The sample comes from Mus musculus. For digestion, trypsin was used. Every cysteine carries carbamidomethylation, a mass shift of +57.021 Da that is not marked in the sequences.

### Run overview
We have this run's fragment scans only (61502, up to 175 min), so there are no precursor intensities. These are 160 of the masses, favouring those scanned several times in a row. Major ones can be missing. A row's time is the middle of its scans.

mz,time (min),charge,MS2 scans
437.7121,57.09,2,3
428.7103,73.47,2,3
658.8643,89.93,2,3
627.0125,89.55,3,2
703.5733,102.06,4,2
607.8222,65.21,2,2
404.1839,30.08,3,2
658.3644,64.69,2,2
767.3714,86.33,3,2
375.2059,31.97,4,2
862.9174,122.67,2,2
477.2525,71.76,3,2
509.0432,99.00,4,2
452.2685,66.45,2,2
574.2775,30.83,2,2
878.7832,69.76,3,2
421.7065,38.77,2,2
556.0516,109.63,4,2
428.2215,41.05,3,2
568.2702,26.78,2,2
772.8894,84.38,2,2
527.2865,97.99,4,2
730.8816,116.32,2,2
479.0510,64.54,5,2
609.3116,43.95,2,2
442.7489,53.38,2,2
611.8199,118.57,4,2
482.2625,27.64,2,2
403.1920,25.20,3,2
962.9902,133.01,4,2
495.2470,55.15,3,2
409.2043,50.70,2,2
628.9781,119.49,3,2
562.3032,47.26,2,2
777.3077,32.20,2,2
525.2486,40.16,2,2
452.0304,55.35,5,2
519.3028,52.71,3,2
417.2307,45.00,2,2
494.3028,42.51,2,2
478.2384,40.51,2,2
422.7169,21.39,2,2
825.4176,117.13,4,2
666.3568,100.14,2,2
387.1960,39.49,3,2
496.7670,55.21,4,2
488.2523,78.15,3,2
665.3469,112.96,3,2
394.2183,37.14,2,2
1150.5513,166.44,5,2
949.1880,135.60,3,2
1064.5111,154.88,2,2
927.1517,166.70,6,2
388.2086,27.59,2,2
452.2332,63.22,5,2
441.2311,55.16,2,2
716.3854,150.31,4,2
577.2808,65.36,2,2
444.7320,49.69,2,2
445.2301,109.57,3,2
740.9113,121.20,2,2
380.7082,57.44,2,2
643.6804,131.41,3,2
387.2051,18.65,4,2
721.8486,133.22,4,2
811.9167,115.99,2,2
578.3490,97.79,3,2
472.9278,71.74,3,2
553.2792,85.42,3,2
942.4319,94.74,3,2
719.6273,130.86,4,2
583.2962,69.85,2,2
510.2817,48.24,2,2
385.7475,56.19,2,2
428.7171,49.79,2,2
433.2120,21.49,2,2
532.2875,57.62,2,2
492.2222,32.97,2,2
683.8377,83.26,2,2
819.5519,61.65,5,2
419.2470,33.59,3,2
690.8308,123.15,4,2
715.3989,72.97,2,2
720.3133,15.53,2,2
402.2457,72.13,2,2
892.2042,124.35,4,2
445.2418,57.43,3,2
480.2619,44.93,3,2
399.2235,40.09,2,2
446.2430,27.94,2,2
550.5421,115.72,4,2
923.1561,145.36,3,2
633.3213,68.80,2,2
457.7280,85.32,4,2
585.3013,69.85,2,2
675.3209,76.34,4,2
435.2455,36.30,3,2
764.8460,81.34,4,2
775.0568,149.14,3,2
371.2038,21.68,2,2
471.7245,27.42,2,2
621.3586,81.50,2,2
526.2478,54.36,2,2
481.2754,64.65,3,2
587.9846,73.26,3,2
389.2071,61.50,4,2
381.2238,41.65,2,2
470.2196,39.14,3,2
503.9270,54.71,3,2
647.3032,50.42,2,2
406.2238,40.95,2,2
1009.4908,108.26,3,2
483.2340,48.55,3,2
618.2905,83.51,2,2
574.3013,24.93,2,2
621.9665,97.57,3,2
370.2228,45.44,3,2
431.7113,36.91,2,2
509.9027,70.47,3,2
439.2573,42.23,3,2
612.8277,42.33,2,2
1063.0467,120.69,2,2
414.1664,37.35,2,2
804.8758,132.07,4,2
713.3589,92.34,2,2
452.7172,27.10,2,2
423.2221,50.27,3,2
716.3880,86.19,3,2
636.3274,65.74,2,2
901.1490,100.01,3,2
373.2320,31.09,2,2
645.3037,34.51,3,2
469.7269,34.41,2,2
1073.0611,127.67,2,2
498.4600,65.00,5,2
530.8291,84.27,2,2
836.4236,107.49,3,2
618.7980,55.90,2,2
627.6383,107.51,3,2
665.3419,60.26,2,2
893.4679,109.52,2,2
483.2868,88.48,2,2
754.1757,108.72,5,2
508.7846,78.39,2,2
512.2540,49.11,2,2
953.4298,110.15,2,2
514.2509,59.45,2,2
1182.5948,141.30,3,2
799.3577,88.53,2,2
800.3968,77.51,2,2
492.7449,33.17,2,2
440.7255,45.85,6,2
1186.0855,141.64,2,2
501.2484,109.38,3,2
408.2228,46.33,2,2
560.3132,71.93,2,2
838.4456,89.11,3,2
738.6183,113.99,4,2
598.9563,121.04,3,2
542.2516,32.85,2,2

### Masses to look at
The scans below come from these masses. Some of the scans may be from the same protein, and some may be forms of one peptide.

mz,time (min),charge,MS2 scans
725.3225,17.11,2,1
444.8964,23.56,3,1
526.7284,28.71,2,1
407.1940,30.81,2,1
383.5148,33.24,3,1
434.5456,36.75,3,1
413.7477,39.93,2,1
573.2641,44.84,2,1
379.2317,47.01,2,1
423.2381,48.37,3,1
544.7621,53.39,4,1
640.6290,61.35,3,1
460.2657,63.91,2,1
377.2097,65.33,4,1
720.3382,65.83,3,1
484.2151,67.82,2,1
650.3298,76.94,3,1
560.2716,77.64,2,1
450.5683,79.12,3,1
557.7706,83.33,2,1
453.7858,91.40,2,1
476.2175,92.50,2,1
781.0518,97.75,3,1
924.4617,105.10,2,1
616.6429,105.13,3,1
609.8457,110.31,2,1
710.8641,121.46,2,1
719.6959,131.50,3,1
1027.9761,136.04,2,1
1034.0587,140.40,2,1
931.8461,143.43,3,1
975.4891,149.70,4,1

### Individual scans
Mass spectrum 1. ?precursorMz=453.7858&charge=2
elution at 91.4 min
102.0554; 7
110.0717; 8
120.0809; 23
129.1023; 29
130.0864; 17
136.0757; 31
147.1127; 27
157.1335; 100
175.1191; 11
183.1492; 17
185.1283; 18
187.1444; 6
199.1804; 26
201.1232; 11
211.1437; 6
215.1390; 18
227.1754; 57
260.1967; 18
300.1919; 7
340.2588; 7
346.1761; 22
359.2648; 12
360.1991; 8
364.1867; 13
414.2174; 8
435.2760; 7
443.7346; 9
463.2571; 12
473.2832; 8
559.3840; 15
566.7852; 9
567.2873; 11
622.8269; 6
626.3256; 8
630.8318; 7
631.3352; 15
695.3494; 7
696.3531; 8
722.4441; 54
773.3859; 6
Proposed peptide: AIYSIVLK (near certain, 99%)
Protein: Muscarinic acetylcholine receptor M3 (Chrm3, Q9ERZ3)
Annotation: y1-H2O+ (129.1023); y1-NH3+ (130.0864); immonium Y (136.0757); y1+ (147.1127); a2+ (157.1335); b2+ (185.1283); int SI (201.1232); y2+ (260.1967); int SIV (300.1919); int IYS-H2O (346.1761); y3+ (359.2648); int IYS (364.1867); int YSIV (463.2571); y5+ (559.3840); y6+ (722.4441)

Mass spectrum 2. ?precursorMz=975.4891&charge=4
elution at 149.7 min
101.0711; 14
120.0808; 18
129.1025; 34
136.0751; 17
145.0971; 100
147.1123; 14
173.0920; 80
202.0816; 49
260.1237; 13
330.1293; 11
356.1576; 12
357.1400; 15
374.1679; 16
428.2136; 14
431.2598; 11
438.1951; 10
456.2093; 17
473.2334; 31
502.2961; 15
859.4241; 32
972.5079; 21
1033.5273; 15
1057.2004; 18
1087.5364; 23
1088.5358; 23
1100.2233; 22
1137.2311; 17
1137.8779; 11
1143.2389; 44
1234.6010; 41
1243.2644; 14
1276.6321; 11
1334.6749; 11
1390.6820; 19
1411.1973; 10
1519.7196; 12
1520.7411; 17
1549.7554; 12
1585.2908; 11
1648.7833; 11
Proposed peptide: TASNVEEAFINTAKEIYEKIQEGVFDINNEANGIK (very likely, 90%)
Protein: Ras-related protein Rab-2A (Rab2a, P53994)
Annotation: immonium Q (101.0711); immonium F (120.0808); y1-H2O+ (129.1025); immonium Y (136.0751); a2+ (145.0971); y1+ (147.1123); b2+ (173.0920); int SN (202.0816); b3+ (260.1237); int EEA (330.1293); b4-H2O+ (356.1576); b4-NH3+ (357.1400); b4+ (374.1679); int IQEG (428.2136); y4+ (431.2598); b5-NH3+ (456.2093); b5+ (473.2334); y5+ (502.2961); y8+ (859.4241); y9+ (972.5079); y10+ (1087.5364); y10+ M+1 (1088.5358); y11+ (1234.6010); y13+ (1390.6820); y14+ (1519.7196)

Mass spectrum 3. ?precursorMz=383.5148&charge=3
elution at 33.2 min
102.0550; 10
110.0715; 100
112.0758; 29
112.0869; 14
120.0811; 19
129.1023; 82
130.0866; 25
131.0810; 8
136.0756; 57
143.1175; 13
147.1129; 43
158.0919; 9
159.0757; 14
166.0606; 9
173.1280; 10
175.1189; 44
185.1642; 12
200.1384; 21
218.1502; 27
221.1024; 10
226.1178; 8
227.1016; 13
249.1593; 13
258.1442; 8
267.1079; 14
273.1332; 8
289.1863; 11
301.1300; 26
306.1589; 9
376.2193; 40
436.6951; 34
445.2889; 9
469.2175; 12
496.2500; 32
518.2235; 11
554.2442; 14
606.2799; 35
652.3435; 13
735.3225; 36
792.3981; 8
Proposed peptide: LYHEHYMR (near certain, 99%)
Protein: LHFPL tetraspan subfamily member 4 protein (Lhfpl4, Q5U4E0)
Annotation: immonium E (102.0550); immonium H (110.0715); immonium R-NH3 (112.0869); immonium Y (136.0756); y1-NH3+ (158.0919); y1+ (175.1189); a2+ (249.1593); y2+ (306.1589); y6++ (436.6951); y3+ (469.2175); y7++ (518.2235); y4+ (606.2799); y5+ (735.3225)

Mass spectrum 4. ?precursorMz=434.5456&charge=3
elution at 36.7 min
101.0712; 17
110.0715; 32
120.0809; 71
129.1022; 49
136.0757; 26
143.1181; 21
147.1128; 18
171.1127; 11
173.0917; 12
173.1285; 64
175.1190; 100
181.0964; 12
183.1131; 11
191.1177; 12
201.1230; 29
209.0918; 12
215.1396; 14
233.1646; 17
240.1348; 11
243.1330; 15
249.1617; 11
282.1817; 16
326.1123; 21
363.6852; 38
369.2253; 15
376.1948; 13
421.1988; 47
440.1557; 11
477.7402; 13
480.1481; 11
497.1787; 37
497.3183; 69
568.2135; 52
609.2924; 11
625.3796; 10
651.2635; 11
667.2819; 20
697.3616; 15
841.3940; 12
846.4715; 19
Proposed peptide: EAFLN(deam)GGDGHKR (toss-up, 55%); else something unlisted (toss-up, 45%)
Protein: Cell adhesion molecule 4 (Cadm4, Q8R464), if the peptide is right
Annotation: immonium H (110.0715); immonium F (120.0809); a2+ (173.0917); y1+ (175.1190); y7++ (363.6852); y8++ (421.1988); y9++ (477.7402); y8+ (841.3940)

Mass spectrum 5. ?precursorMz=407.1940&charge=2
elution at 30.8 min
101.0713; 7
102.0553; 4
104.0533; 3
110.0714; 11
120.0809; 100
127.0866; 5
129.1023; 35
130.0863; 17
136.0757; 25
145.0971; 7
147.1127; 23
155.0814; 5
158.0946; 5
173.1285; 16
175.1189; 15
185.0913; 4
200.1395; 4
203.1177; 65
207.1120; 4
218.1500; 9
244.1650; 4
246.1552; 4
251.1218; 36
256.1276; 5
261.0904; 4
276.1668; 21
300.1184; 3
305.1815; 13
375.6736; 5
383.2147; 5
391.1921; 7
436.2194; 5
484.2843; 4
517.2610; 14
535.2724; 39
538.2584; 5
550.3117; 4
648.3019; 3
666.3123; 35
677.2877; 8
Proposed peptide: FMETSAK (near certain, 99%)
Protein: Ras-related protein Rab-2A (Rab2a, P53994) (or a close relative)
Annotation: immonium E (102.0553); immonium M (104.0533); immonium F (120.0809); y1-H2O+ (129.1023); y1-NH3+ (130.0863); y1+ (147.1127); y2-H2O+ (200.1395); y2+ (218.1500); a2+ (251.1218); int ME (261.0904); y3+ (305.1815); y5-H2O+ (517.2610); y5+ (535.2724); y6-H2O+ (648.3019); y6+ (666.3123)

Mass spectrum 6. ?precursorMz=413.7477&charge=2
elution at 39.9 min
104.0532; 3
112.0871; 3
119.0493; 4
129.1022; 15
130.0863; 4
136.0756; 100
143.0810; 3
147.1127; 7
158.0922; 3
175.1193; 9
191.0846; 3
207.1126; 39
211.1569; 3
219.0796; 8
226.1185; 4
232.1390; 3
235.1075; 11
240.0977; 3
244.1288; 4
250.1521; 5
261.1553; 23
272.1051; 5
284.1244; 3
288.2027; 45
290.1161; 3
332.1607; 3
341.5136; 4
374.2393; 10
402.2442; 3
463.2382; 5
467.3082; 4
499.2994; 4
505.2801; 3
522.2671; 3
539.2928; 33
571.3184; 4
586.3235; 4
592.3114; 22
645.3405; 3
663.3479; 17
Proposed peptide: RVEPGLR (very likely, 90%)
Protein: SH3 domain-binding protein 2 (Sh3bp2, Q06649)
Annotation: immonium R-NH3 (112.0871); y1-NH3+ (158.0922); y1+ (175.1193); int EPG (284.1244); y2+ (288.2027); b5-NH3+ (522.2671); b5+ (539.2928); y5+ (571.3184)
Another precursor seems to contribute: YASMINK/2 at m/z 413.71, with y1+ (147.1127); b2+ (235.1075); y2+ (261.1553); y3+ (374.2393); y4+ (505.2801); y5+ (592.3114); y6+ (663.3479)

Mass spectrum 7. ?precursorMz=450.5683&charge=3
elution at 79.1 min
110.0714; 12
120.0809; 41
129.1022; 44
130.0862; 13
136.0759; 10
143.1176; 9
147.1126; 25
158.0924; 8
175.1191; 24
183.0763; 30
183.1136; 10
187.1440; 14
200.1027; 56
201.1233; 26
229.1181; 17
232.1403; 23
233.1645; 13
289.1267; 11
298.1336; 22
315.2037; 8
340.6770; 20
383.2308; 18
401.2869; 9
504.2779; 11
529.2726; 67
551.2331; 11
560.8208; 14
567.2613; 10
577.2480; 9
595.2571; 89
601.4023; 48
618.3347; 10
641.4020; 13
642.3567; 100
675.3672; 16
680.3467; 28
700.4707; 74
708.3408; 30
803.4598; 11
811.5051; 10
Proposed peptide: QFTSMLQPGVNK (long shot, 35%); else something unlisted (likely, 65%)
Protein: Potassium/sodium hyperpolarization-activated cyclic nucleotide-gated channel 1 (Hcn1, O88704), if the peptide is right
Annotation: immonium F (120.0809); y1-H2O+ (129.1022); y1-NH3+ (130.0862); y1+ (147.1126); y10-NH3++ (529.2726); a5+ (567.2613); b5-H2O+ (577.2480); b5+ (595.2571); y6+ (642.3567); a6+ (680.3467); b6+ (708.3408)

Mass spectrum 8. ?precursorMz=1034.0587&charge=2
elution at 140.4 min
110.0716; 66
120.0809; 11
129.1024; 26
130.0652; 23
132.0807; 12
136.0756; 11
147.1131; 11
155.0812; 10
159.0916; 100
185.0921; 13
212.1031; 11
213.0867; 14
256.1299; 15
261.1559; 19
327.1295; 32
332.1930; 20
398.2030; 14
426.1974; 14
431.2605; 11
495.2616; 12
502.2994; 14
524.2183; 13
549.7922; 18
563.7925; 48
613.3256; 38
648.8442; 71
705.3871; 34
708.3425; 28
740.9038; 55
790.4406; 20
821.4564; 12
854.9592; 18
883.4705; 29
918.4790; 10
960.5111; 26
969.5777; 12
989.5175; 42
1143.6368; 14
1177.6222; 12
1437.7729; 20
Proposed peptide: TTALSGVFLENLGITDFIR (toss-up, 60%); else something unlisted (toss-up, 40%)
Protein: Contactin-associated protein-like 4 (Cntnap4, Q99P47), if the peptide is right
Annotation: immonium F (120.0809); b2-H2O+ (185.0921); b3-H2O+ (256.1299); y7+ (821.4564); y10+ (1177.6222); y12+ (1437.7729)

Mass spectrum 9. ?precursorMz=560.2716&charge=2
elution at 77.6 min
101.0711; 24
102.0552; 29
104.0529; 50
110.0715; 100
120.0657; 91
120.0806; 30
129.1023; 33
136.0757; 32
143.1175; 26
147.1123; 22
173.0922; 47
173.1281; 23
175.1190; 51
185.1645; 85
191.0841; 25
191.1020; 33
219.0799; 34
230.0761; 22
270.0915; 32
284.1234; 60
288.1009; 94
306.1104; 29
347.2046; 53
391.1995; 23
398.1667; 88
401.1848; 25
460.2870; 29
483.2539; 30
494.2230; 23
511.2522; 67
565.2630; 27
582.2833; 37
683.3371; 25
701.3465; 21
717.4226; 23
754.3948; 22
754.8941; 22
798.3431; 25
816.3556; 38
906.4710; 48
Proposed peptide: MSSLPADNLAT (near certain, 99%)
Protein: Pituitary adenylate cyclase-activating polypeptide type I receptor (Adcyap1r1, P70205)
Annotation: y1-H2O+ (102.0552); immonium M (104.0529); y1+ (120.0657); y2-H2O+ (173.0922); a2+ (191.0841); y2+ (191.1020); b2+ (219.0799); int PAD (284.1234); b3-H2O+ (288.1009); b3+ (306.1104); int PADN (398.1667); b4-H2O+ (401.1848); int PADNL (511.2522); y7-H2O+ (683.3371); y7+ (701.3465); b8-H2O+ (798.3431); b8+ (816.3556)

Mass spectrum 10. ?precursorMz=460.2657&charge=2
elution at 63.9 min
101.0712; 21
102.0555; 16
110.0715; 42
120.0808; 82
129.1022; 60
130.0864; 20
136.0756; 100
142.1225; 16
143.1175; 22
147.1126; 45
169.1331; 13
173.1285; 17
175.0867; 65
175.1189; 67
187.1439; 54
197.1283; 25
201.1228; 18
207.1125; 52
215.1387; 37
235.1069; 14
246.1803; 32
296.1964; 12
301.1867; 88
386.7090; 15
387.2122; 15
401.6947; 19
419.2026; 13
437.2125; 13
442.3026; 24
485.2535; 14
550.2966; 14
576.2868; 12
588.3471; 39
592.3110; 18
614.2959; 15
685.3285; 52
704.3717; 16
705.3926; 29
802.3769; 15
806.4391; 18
Proposed peptide: LTLYQPGK (near certain, 99%)
Protein: Contactin-associated protein-like 4 (Cntnap4, Q99P47)
Annotation: immonium Q (101.0712); y1-H2O+ (129.1022); y1-NH3+ (130.0864); immonium Y (136.0756); y1+ (147.1126); a2+ (187.1439); b2-H2O+ (197.1283); b2+ (215.1387); y3+ (301.1867); y5+ (592.3110); y6+ (705.3926); y7+ (806.4391)

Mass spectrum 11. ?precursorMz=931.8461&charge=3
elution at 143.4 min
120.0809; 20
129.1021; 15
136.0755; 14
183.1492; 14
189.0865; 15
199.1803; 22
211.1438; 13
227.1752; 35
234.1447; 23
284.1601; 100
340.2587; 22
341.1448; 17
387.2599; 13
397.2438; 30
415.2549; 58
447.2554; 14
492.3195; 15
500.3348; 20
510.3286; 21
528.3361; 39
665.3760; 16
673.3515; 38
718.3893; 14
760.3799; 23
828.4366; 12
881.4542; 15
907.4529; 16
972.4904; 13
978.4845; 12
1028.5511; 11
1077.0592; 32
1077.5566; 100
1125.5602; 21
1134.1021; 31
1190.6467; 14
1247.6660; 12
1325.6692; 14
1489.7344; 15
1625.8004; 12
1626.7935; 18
Proposed peptide: STLLLIPLFGIHYTVFAFSPENVSK (near certain, 99%)
Protein: Pituitary adenylate cyclase-activating polypeptide type I receptor (Adcyap1r1, P70205)
Annotation: immonium F (120.0809); y1-H2O+ (129.1021); immonium Y (136.0755); int IP-CO (183.1492); b2+ (189.0865); int LL-CO (199.1803); int IP (211.1438); int LL (227.1752); y2+ (234.1447); b3-H2O+ (284.1601); int LLL (340.2587); int PEN (341.1448); a4+ (387.2599); b4-H2O+ (397.2438); b4+ (415.2549); y4+ (447.2554); b5-H2O+ (510.3286); b5+ (528.3361); int PLFGIH (665.3760); y6+ (673.3515); y7+ (760.3799); y8+ (907.4529); y9+ (978.4845); y19++ (1077.0592); y10+ (1125.5602); y12+ (1325.6692); y14+ (1625.8004); y14+ M+1 (1626.7935)

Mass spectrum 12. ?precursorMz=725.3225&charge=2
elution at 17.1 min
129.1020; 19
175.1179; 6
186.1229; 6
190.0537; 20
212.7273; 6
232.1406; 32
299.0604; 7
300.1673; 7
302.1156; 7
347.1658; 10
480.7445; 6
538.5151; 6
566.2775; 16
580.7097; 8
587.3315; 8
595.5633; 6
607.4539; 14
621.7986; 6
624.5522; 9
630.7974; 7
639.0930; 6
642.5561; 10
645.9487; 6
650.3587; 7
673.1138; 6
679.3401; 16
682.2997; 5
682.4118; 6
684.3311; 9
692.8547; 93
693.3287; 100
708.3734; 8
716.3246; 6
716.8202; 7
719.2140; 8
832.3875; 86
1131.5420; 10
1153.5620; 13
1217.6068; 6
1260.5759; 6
Proposed peptide: (ac)-M(ox)EGGGKPNSASNSR (very likely, 90%)
Protein: Potassium/sodium hyperpolarization-activated cyclic nucleotide-gated channel 1 (Hcn1, O88704)
Annotation: y1+ (175.1179); b1+ (190.0537); int GGGK (300.1673); y9++ (480.7445); y12++ (566.2775); y13-H2O++ (621.7986); y13++ (630.7974); precursor-H2O++ (716.3246); precursor-H2O++ M+1 (716.8202); y8+ (832.3875); y12+ (1131.5420); y13+ (1260.5759)

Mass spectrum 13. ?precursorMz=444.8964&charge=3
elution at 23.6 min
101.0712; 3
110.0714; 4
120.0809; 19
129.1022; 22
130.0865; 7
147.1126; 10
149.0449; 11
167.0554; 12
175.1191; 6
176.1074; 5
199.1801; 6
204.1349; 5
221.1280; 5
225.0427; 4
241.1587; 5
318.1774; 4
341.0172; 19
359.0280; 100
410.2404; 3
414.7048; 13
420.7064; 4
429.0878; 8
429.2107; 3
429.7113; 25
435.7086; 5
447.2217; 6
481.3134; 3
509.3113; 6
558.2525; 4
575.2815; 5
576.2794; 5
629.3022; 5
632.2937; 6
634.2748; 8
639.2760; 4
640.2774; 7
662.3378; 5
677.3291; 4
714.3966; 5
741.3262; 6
Proposed peptide: ELKGVSSGQENGK (very likely, 90%)
Protein: Cell adhesion molecule 4 (Cadm4, Q8R464)
Annotation: immonium Q (101.0712); y1-H2O+ (129.1022); y1-NH3+ (130.0865); y1+ (147.1126); y2+ (204.1349); y3+ (318.1774); b4-H2O+ (410.2404); y4-H2O+ (429.2107); y4+ (447.2217); b5-H2O+ (509.3113); y5-NH3+ (558.2525); y5+ (575.2815); y6+ (632.2937)

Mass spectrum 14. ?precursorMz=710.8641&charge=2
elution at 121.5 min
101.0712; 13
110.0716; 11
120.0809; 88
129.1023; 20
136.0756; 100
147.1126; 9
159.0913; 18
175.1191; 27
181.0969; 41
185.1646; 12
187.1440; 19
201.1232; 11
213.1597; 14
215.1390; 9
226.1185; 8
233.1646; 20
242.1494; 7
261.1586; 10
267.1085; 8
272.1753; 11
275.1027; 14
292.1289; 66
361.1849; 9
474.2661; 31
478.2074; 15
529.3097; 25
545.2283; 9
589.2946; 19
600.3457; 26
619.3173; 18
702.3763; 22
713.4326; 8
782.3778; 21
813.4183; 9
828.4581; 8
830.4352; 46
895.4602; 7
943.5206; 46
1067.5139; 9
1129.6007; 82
Proposed peptide: YQWLQIDLGER (near certain, 99%)
Protein: Contactin-associated protein-like 4 (Cntnap4, Q99P47)
Annotation: immonium Q (101.0712); immonium Y (136.0756); immonium W (159.0913); y1+ (175.1191); int LQ (242.1494); b2-NH3+ (275.1027); b2+ (292.1289); y3+ (361.1849); y4+ (474.2661); b3+ (478.2074); y5+ (589.2946); y6+ (702.3763); y7+ (830.4352); y8+ (943.5206); y9+ (1129.6007)
Another precursor seems to contribute: EHINLGCDVDFDIAGPSIR/3 at m/z 710.01, with b2+ (267.1085); y5+ (529.3097); y6+ (600.3457); y7+ (713.4326); y8+ (828.4581)

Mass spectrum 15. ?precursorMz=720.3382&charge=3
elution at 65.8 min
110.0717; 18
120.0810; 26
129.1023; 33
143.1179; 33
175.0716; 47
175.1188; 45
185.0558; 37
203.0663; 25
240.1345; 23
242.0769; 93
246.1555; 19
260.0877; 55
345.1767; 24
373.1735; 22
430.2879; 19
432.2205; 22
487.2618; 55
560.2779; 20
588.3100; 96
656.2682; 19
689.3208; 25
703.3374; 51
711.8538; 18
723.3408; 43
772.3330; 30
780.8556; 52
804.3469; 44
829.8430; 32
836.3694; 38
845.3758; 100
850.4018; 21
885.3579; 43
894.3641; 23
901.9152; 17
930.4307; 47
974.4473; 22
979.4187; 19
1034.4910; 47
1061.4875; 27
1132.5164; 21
Proposed peptide: (pyro)-QKGSYLTHEASGLDEQGEAR (near certain, 99%)
Protein: Cell adhesion molecule 4 (Cadm4, Q8R464)
Annotation: immonium H (110.0717); y1+ (175.1188); b2+ (240.1345); y2+ (246.1555); y4+ (432.2205); y5+ (560.2779); y6+ (689.3208); y7+ (804.3469); y9+ (974.4473); y10+ (1061.4875); y11+ (1132.5164)

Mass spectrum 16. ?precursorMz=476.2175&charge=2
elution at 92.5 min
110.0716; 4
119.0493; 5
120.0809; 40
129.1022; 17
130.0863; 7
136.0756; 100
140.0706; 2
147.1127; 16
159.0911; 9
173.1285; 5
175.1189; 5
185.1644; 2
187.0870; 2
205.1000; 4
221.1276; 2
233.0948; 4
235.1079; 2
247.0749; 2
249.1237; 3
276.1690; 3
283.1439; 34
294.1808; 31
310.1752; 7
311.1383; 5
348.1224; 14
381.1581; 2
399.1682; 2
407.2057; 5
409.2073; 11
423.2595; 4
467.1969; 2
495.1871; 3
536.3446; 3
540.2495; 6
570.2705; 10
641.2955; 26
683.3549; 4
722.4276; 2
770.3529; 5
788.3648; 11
Proposed peptide: YFTMDFK (near certain, 99%)
Protein: Pituitary adenylate cyclase-activating polypeptide type I receptor (Adcyap1r1, P70205)
Annotation: immonium F (120.0809); y1-H2O+ (129.1022); y1-NH3+ (130.0863); immonium Y (136.0756); y1+ (147.1127); int TM-CO (205.1000); int FT-CO (221.1276); int TM (233.0948); int MD (247.0749); int FT (249.1237); y2-H2O+ (276.1690); a2+ (283.1439); y2+ (294.1808); b2+ (311.1383); int TMD (348.1224); y3+ (409.2073); int FTMD (495.1871); y4+ (540.2495); y5+ (641.2955); y6-H2O+ (770.3529); y6+ (788.3648)

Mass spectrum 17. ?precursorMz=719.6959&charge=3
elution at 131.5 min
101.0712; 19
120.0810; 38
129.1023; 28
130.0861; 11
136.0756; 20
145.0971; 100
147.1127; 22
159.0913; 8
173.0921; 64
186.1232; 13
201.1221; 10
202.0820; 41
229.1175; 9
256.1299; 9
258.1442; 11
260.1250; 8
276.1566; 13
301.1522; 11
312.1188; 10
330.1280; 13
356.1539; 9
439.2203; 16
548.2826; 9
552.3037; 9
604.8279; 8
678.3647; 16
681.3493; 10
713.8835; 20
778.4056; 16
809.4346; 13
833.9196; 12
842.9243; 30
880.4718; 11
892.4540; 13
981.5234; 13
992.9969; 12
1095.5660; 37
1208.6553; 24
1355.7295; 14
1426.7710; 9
Against scan 2, the neutral mass is about 1741.86 Da lighter. Shared peaks include scan 2's b2+, b3+ and y1+.
Proposed peptide: TASNVEEAFINTAKEIYEK (near certain, 99%)
Protein: Ras-related protein Rab-2A (Rab2a, P53994)
Annotation: immonium F (120.0810); y1-H2O+ (129.1023); y1-NH3+ (130.0861); immonium Y (136.0756); a2+ (145.0971); y1+ (147.1127); b2+ (173.0921); int VE-CO (201.1221); int SN (202.0820); int VE (229.1175); y2-H2O+ (258.1442); b3+ (260.1250); y2+ (276.1566); int SNV (301.1522); int EEA-H2O (312.1188); int EEA (330.1280); b4-H2O+ (356.1539); y3+ (439.2203); y9++ (548.2826); y4+ (552.3037); y10++ (604.8279); y11++ (678.3647); y5+ (681.3493); y12++ (713.8835); y13++ (778.4056); y6+ (809.4346); y14-H2O++ (833.9196); y14++ (842.9243); y7+ (880.4718); y15++ (892.4540); y8+ (981.5234); y17++ (992.9969); y9+ (1095.5660); y10+ (1208.6553); y11+ (1355.7295); y12+ (1426.7710)

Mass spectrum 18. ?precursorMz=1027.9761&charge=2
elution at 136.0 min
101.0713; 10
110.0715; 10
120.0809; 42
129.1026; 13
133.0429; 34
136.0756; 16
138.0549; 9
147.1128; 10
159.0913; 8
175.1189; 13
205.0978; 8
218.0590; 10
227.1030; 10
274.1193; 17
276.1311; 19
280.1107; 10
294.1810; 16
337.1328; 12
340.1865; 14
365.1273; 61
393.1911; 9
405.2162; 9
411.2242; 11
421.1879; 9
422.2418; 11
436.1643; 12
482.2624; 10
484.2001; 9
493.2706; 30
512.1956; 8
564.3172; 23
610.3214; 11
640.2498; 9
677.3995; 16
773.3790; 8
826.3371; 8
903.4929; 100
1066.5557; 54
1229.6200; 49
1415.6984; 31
Proposed peptide: FGCFQWYYPELAAQFK (near certain, 99%)
Protein: Protein XRP2 (Rp2, Q9EPK2)
Annotation: immonium Q (101.0713); immonium F (120.0809); y1-H2O+ (129.1026); immonium C(cam) (133.0429); immonium Y (136.0756); y1+ (147.1128); immonium W (159.0913); b2+ (205.0978); int GC (218.0590); int PE (227.1030); y2+ (294.1810); a3+ (337.1328); int PEL (340.1865); b3+ (365.1273); y3-NH3+ (405.2162); int PELA (411.2242); y3+ (422.2418); int CFQ (436.1643); int PELAA (482.2624); a4+ (484.2001); b4+ (512.1956); y5+ (564.3172); int PELAAQ (610.3214); b5+ (640.2498); y6+ (677.3995); b6+ (826.3371); y8+ (903.4929); y9+ (1066.5557); y10+ (1229.6200); y11+ (1415.6984)

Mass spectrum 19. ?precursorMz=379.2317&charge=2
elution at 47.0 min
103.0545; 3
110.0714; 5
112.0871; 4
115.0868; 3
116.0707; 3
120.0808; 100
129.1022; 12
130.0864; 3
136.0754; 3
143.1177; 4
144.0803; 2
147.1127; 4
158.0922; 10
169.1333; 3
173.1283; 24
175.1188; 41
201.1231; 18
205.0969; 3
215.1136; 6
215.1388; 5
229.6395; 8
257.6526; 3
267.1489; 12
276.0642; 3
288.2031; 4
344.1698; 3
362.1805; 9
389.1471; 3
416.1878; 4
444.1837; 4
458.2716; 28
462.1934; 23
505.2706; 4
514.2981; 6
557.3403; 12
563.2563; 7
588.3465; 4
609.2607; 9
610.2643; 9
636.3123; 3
Proposed peptide: SIVPVSR (very likely, 85%); else something unlisted (long shot, 15%)
Protein: Protein XRP2 (Rp2, Q9EPK2)
Annotation: immonium R-NH3 (112.0871); y1-NH3+ (158.0922); a2+ (173.1283); y1+ (175.1188); b2+ (201.1231); y4++ (229.6395); y4+ (458.2716); y5+ (557.3403)

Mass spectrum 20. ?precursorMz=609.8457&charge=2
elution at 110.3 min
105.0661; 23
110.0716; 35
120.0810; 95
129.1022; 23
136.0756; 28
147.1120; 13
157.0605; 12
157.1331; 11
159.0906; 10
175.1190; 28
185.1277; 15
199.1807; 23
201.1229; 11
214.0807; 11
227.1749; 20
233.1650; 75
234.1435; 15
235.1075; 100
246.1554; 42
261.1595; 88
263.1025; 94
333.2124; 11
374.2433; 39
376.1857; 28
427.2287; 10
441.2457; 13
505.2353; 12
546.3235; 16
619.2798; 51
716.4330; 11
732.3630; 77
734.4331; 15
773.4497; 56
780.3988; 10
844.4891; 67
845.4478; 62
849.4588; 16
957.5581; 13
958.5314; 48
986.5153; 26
Proposed peptide: LFLLINSGDAR (near certain, 99%)
Protein: Contactin-associated protein-like 4 (Cntnap4, Q99P47)
Annotation: immonium F (120.0810); y1+ (175.1190); int LL-CO (199.1807); int LL (227.1749); a2+ (233.1650); y2+ (246.1554); b2+ (261.1595); b3+ (374.2433); y5+ (505.2353); y6+ (619.2798); y7+ (732.3630); y8+ (845.4478); y9+ (958.5314)

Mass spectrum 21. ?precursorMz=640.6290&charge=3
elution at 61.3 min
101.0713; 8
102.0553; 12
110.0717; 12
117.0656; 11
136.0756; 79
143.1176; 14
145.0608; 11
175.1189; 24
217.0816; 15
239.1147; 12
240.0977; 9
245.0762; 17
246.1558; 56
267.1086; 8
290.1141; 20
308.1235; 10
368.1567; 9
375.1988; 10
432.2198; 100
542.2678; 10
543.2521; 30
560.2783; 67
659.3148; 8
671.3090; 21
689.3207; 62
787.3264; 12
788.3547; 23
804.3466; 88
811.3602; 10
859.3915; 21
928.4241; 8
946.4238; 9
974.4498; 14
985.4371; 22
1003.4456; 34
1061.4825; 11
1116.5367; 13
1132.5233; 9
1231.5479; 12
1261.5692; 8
Relative to scan 15, this peptide measures about 239.13 Da lighter. Recurring here: scan 15's y2+, y4+, y5+, y6+, y7+, y9+, y10+ and y11+.
Proposed peptide: GSYLTHEASGLDEQGEAR (near certain, 99%)
Protein: Cell adhesion molecule 4 (Cadm4, Q8R464)
Annotation: immonium Q (101.0713); immonium E (102.0553); immonium H (110.0717); a2+ (117.0656); immonium Y (136.0756); b2+ (145.0608); y1+ (175.1189); int DE-CO (217.0816); int TH (239.1147); int DE (245.0762); y2+ (246.1558); int HE (267.1086); b3-H2O+ (290.1141); b3+ (308.1235); int THE (368.1567); y3+ (375.1988); y4+ (432.2198); y5-H2O+ (542.2678); y5-NH3+ (543.2521); y5+ (560.2783); b6+ (659.3148); y6-H2O+ (671.3090); y6+ (689.3207); y7-NH3+ (787.3264); b7+ (788.3547); y7+ (804.3466); b8+ (859.3915); b9+ (946.4238); y9+ (974.4498); b10-H2O+ (985.4371); b10+ (1003.4456); y10+ (1061.4825); b11+ (1116.5367); y11+ (1132.5233); b12+ (1231.5479); y12+ (1261.5692)

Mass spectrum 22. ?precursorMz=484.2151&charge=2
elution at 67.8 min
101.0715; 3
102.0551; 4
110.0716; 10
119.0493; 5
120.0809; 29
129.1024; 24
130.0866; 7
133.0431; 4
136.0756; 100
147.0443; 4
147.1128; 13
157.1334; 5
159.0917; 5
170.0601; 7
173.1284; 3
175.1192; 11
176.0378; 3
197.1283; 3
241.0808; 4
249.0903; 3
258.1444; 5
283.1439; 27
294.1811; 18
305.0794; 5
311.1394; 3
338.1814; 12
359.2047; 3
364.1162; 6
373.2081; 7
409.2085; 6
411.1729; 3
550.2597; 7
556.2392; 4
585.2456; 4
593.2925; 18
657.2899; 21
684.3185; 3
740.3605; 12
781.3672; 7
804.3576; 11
Against scan 16, this peptide measures about 16.00 Da heavier. Recurring here: that scan's b2+, y1+, y2+ and y3+. Shifted by that mass: scan 16's y4+ to 556.2392, y5+ to 657.2899, y6+ to 804.3576.
Proposed peptide: YFTM(ox)DFK (near certain, 99%)
Protein: Pituitary adenylate cyclase-activating polypeptide type I receptor (Adcyap1r1, P70205)
Annotation: immonium F (120.0809); y1-H2O+ (129.1024); y1-NH3+ (130.0866); immonium Y (136.0756); y1+ (147.1128); int TM(ox) (249.0903); a2+ (283.1439); y2+ (294.1811); b2+ (311.1394); int TM(ox)D (364.1162); y3+ (409.2085); y4+ (556.2392); y5-CH4SO+ (593.2925); y5+ (657.2899); y6-CH4SO+ (740.3605); y6+ (804.3576)

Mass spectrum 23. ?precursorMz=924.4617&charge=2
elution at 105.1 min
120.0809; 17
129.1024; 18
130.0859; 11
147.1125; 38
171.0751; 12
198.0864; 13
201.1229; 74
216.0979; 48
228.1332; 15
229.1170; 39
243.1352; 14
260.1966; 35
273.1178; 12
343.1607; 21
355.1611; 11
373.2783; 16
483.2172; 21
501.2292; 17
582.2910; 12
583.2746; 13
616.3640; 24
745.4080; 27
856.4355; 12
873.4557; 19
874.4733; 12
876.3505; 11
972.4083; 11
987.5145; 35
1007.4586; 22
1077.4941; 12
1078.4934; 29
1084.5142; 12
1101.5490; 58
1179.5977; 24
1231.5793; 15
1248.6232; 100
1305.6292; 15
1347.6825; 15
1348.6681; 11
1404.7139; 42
Proposed peptide: DLNTGVFNNQENEILK (near certain, 99%)
Protein: Potassium/sodium hyperpolarization-activated cyclic nucleotide-gated channel 1 (Hcn1, O88704)
Annotation: immonium F (120.0809); y1-H2O+ (129.1024); y1-NH3+ (130.0859); y1+ (147.1125); int NT-H2O (198.0864); a2+ (201.1229); int NT (216.0979); int LN (228.1332); b2+ (229.1170); int EI (243.1352); y2+ (260.1966); int NTG (273.1178); b3+ (343.1607); y3+ (373.2783); b5-H2O+ (483.2172); b5+ (501.2292); b6-H2O+ (582.2910); b6-NH3+ (583.2746); y5+ (616.3640); y6+ (745.4080); y7-NH3+ (856.4355); y7+ (873.4557); y8+ (987.5145); y9-NH3+ (1084.5142); y9+ (1101.5490); y10-NH3+ (1231.5793); y10+ (1248.6232); y11+ (1347.6825); y12+ (1404.7139)

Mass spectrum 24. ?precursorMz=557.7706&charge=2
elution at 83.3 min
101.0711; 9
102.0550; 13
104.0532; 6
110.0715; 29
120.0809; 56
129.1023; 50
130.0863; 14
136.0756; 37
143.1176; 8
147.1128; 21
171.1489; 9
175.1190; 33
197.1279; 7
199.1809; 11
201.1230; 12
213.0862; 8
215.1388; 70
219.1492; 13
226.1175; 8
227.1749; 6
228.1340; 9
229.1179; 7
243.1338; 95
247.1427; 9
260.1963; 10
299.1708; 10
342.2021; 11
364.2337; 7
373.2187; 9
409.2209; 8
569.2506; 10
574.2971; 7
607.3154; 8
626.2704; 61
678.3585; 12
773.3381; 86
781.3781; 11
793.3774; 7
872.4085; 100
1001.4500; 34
Proposed peptide: IEVFGCAYR (near certain, 99%)
Protein: Contactin-associated protein-like 4 (Cntnap4, Q99P47)
Annotation: immonium E (102.0550); immonium F (120.0809); immonium Y (136.0756); y1+ (175.1190); int EV-CO (201.1230); a2+ (215.1388); int VF-CO (219.1492); int EV (229.1179); b2+ (243.1338); int VF (247.1427); b3+ (342.2021); y3+ (409.2209); y4+ (569.2506); y5+ (626.2704); y6+ (773.3381); y7+ (872.4085); y8+ (1001.4500)

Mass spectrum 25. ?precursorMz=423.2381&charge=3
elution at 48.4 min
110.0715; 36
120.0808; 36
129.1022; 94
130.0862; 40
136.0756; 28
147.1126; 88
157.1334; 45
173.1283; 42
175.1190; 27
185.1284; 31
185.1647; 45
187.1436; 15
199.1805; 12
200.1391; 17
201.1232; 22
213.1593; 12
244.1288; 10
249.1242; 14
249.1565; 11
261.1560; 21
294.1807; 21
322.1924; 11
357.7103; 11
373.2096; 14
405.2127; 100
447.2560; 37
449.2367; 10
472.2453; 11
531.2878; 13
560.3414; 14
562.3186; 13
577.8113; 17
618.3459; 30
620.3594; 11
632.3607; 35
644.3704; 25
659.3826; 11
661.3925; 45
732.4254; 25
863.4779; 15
Proposed peptide: LPGHSTILNSTK (very likely, 90%)
Protein: Muscarinic acetylcholine receptor M3 (Chrm3, Q9ERZ3)
Annotation: immonium H (110.0715); y1-H2O+ (129.1022); y1-NH3+ (130.0862); y1+ (147.1126); y4+ (449.2367); y5+ (562.3186); y11++ (577.8113); y8+ (863.4779)

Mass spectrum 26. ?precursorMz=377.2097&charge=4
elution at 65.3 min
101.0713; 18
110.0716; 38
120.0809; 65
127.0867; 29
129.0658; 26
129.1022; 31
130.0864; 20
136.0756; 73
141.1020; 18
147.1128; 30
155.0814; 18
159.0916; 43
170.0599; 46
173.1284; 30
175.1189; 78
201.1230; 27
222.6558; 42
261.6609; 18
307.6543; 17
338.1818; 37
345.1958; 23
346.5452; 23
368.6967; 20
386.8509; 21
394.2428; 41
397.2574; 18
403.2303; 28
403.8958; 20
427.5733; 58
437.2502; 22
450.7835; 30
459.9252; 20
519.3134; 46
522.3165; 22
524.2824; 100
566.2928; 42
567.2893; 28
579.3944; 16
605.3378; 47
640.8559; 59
Proposed peptide: AGPAGDHITLELRR (near certain, 99%)
Protein: Contactin-associated protein-like 4 (Cntnap4, Q99P47)
Annotation: a2+ (101.0713); immonium H (110.0716); b2+ (129.0658); y1+ (175.1189); y3++ (222.6558); y12++++ (345.1958); y8+++ (346.5452); y6++ (394.2428); y10+++ (403.8958); y11+++ (427.5733); y7++ (450.7835); y12+++ (459.9252); y8++ (519.3134); y10++ (605.3378); y11++ (640.8559)

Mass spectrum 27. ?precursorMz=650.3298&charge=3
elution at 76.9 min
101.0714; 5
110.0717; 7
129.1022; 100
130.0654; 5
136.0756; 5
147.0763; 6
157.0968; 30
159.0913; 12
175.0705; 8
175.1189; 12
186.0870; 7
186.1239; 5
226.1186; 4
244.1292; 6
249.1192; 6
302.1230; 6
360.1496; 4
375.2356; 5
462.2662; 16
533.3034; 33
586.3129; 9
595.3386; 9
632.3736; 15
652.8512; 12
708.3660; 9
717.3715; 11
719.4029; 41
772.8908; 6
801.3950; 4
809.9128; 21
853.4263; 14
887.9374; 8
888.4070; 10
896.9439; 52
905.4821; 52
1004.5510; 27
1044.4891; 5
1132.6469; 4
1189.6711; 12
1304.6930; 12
Proposed peptide: GVSSGQEN(deam)GKVWSVASTVR (near certain, 99%)
Protein: Cell adhesion molecule 4 (Cadm4, Q8R464)
Annotation: immonium Q (101.0714); a2+ (129.1022); int SS-CO (147.0763); b2+ (157.0968); immonium W (159.0913); int SS (175.0705); y1+ (175.1189); int GQ (186.0870); int GK (186.1239); b3-H2O+ (226.1186); b3+ (244.1292); int SSGQ (360.1496); y3+ (375.2356); y4+ (462.2662); y5+ (533.3034); y11++ (595.3386); y6+ (632.3736); y12++ (652.8512); y13-H2O++ (708.3660); y13++ (717.3715); y7+ (719.4029); y14-NH3++ (772.8908); y15-NH3++ (801.3950); y15++ (809.9128); y16++ (853.4263); b18++ (887.9374); y17++ (896.9439); y8+ (905.4821); y9+ (1004.5510); b11+ (1044.4891); y10+ (1132.6469); y11+ (1189.6711); y12+ (1304.6930)

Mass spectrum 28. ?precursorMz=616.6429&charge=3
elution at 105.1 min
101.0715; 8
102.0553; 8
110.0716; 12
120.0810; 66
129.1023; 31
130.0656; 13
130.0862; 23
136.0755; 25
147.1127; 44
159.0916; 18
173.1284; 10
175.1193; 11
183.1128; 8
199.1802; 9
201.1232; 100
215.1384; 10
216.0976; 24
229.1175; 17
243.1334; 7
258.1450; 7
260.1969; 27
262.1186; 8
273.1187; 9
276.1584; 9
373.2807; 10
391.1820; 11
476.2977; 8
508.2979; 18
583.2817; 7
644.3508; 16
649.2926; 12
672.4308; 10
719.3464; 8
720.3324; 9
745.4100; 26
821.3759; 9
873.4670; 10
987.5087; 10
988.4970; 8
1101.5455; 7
The same neutral mass as scan 23, at another charge and at about the same time. Shared peaks include that scan's b2+, y1+, y2+, y3+, y6+, y7+, y8+ and y9+.
Proposed peptide: DLNTGVFNNQENEILK (near certain, 99%)
Protein: Potassium/sodium hyperpolarization-activated cyclic nucleotide-gated channel 1 (Hcn1, O88704)
Annotation: immonium Q (101.0715); immonium E (102.0553); immonium F (120.0810); y1-H2O+ (129.1023); y1-NH3+ (130.0862); y1+ (147.1127); a2+ (201.1232); int EI-CO (215.1384); int NT (216.0976); b2+ (229.1175); int EI (243.1334); int TGV (258.1450); y2+ (260.1969); int FN (262.1186); int NTG (273.1187); y3+ (373.2807); y6+ (745.4100); y7+ (873.4670); y8+ (987.5087); y9+ (1101.5455)

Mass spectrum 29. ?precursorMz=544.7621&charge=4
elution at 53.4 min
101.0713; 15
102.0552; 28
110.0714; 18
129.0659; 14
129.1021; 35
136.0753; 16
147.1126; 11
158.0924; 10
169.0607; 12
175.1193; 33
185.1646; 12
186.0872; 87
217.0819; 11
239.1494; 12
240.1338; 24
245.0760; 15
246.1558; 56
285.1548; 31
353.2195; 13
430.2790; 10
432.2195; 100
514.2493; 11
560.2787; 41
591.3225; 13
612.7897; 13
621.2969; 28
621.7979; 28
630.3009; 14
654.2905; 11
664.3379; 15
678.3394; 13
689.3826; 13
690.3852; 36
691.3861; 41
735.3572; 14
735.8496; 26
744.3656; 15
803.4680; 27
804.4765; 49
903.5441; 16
Against scan 15, this peptide measures about 17.03 Da heavier. The peaks in common include scan 15's y1+, y2+, y4+ and y5+.
Proposed peptide: QKGSYLTHEASGLDEQGEAR (very likely, 90%)
Protein: Cell adhesion molecule 4 (Cadm4, Q8R464)
Annotation: a1+ (101.0713); immonium E (102.0552); immonium H (110.0714); immonium Y (136.0753); y1-NH3+ (158.0924); y1+ (175.1193); int QG (186.0872); int DE-CO (217.0819); b2-H2O+ (239.1494); b2-NH3+ (240.1338); int DE (245.0760); y2+ (246.1558); y4+ (432.2195); b9-NH3++ (514.2493); y5+ (560.2787); b12-H2O++ (621.2969); b12-NH3++ (621.7979); b12++ (630.3009); b13-NH3++ (678.3394); b14-H2O++ (735.3572); b14-NH3++ (735.8496); b14++ (744.3656)

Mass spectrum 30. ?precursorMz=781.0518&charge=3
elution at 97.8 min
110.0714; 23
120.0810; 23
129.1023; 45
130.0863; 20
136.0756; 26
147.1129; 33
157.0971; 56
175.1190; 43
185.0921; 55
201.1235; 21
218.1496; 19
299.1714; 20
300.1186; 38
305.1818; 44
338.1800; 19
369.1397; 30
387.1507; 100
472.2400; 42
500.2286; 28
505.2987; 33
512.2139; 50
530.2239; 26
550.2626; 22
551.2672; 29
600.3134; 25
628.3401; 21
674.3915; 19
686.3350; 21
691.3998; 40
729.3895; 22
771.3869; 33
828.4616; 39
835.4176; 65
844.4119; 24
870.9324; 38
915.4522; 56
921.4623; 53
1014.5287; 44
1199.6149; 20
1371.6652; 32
Proposed peptide: SPSDITAGAGLGDGQWHSVSLSAK (near certain, 99%)
Protein: Contactin-associated protein-like 4 (Cntnap4, Q99P47)
Annotation: immonium H (110.0714); y1-H2O+ (129.1023); y1-NH3+ (130.0863); y1+ (147.1129); a2+ (157.0971); b2+ (185.0921); y2-NH3+ (201.1235); y2+ (218.1496); int GAGL (299.1714); int PSD (300.1186); y3+ (305.1818); b4-H2O+ (369.1397); b4+ (387.1507); a5+ (472.2400); b5+ (500.2286); y5+ (505.2987); y11++ (600.3134); y13++ (686.3350); y7+ (691.3998); y15++ (771.3869); y8+ (828.4616); y17++ (835.4176); y18++ (870.9324); y19++ (921.4623); y9+ (1014.5287); y11+ (1199.6149); y13+ (1371.6652)

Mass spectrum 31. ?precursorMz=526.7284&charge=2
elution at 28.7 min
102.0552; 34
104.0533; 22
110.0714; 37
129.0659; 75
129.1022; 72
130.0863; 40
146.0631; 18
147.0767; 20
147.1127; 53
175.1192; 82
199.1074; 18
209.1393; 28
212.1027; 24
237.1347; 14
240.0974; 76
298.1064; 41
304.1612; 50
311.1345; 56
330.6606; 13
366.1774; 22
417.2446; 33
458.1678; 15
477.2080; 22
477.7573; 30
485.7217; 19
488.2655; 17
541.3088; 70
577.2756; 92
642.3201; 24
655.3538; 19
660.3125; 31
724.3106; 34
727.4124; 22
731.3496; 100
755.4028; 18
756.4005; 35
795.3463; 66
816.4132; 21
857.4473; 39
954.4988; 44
Proposed peptide: EQAM(ox)CLER (near certain, 99%)
Protein: Pituitary adenylate cyclase-activating polypeptide type I receptor (Adcyap1r1, P70205)
Annotation: a1+ (102.0552); immonium M (104.0533); y1+ (175.1192); b2-H2O+ (240.0974); y2+ (304.1612); b3-H2O+ (311.1345); y3+ (417.2446); b4-H2O+ (458.1678); y4+ (577.2756); y5-CH4SO+ (660.3125); y5+ (724.3106); y6-CH4SO+ (731.3496); y6+ (795.3463)

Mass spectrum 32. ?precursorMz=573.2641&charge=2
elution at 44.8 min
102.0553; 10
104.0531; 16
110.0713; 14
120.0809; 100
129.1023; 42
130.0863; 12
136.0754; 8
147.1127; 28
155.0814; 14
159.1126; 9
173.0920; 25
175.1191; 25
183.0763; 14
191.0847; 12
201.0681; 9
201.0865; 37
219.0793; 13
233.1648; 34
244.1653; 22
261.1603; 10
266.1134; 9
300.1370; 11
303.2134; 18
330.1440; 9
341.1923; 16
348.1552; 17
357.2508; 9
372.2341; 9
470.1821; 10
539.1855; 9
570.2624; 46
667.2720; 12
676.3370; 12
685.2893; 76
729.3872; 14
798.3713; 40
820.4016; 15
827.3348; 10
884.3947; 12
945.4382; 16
Proposed peptide: EAFLN(deam)GGDGHK (near certain, 99%)
Protein: Cell adhesion molecule 4 (Cadm4, Q8R464)
Annotation: a1+ (102.0553); immonium H (110.0713); immonium F (120.0809); y1-H2O+ (129.1023); y1-NH3+ (130.0863); y1+ (147.1127); a2+ (173.0920); b2-H2O+ (183.0763); b2+ (201.0865); int FL-CO (233.1648); int FL (261.1603); b3-H2O+ (330.1440); y3+ (341.1923); b3+ (348.1552); y6+ (570.2624); y7-H2O+ (667.2720); y7+ (685.2893); y8+ (798.3713); y9+ (945.4382)

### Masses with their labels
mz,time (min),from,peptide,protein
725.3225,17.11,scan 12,(ac)-M(ox)EGGGKPNSASNSR,Hcn1
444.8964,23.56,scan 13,ELKGVSSGQENGK,Cadm4
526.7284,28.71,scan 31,EQAM(ox)CLER,Adcyap1r1
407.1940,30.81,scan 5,FMETSAK,Rab2a (or a close relative)
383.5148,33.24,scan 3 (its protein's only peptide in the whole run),LYHEHYMR,Lhfpl4 (rests on one peptide)
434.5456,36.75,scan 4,EAFLN(deam)GGDGHKR (uncertain),"Cadm4, if the peptide is right"
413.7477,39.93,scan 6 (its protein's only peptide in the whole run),RVEPGLR,Sh3bp2 (rests on one peptide)
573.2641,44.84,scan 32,EAFLN(deam)GGDGHK,Cadm4
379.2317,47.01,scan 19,SIVPVSR,Rp2
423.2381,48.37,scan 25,LPGHSTILNSTK,Chrm3
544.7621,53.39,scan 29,QKGSYLTHEASGLDEQGEAR,Cadm4
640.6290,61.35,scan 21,GSYLTHEASGLDEQGEAR,Cadm4
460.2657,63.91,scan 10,LTLYQPGK,Cntnap4
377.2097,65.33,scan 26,AGPAGDHITLELRR,Cntnap4
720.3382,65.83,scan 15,(pyro)-QKGSYLTHEASGLDEQGEAR,Cadm4
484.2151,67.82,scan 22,YFTM(ox)DFK,Adcyap1r1
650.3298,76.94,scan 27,GVSSGQEN(deam)GKVWSVASTVR,Cadm4
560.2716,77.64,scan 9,MSSLPADNLAT,Adcyap1r1
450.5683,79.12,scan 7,QFTSMLQPGVNK (only a guess),"Hcn1, if the peptide is right"
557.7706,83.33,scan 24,IEVFGCAYR,Cntnap4
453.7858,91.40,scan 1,AIYSIVLK,Chrm3
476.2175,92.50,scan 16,YFTMDFK,Adcyap1r1
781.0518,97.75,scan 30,SPSDITAGAGLGDGQWHSVSLSAK,Cntnap4
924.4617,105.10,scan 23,DLNTGVFNNQENEILK,Hcn1
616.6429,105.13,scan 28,DLNTGVFNNQENEILK,Hcn1
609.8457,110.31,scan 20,LFLLINSGDAR,Cntnap4
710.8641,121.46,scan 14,YQWLQIDLGER,Cntnap4
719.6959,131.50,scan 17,TASNVEEAFINTAKEIYEK,Rab2a
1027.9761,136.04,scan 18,FGCFQWYYPELAAQFK,Rp2
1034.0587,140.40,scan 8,TTALSGVFLENLGITDFIR (uncertain),"Cntnap4, if the peptide is right"
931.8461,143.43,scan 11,STLLLIPLFGIHYTVFAFSPENVSK,Adcyap1r1
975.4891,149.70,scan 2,TASNVEEAFINTAKEIYEKIQEGVFDINNEANGIK,Rab2a

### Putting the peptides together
- Scans 1 and 25: 2 peptides of Muscarinic acetylcholine receptor M3 (Chrm3, Q9ERZ3). These scans cover residues 362-381 of its 589 residues.
- Scans 2, 5 and 17: 3 peptides of Ras-related protein Rab-2A (Rab2a, P53994). These scans cover residues 145-186 of its 212 residues. 1 of the peptides could also come from a close relative.
- Scans 9, 11, 16, 22 and 31: 4 peptides of Pituitary adenylate cyclase-activating polypeptide type I receptor (Adcyap1r1, P70205). These scans cover residues 30-37, 382-406, 451-457 and 486-496 of its 496 residues.
- Scans 10, 14, 20, 24, 26 and 30: 6 peptides of Contactin-associated protein-like 4 (Cntnap4, Q99P47). These scans cover residues 80-90, 174-182, 227-240, 243-253 and 432-463 of its 1310 residues. Scan 8 may belong here too.
- Scans 12, 23 and 28: 2 peptides of Potassium/sodium hyperpolarization-activated cyclic nucleotide-gated channel 1 (Hcn1, O88704). These scans cover residues 1-14 and 597-612 of its 910 residues. Scan 7 may belong here too.
- Scans 13, 15, 21, 27, 29 and 32: 5 peptides of Cell adhesion molecule 4 (Cadm4, Q8R464). These scans cover residues 164-185 and 351-381 of its 388 residues. Scan 4 may belong here too.
- Scans 18 and 19: 2 peptides of Protein XRP2 (Rp2, Q9EPK2). These scans cover residues 142-157 and 216-222 of its 347 residues.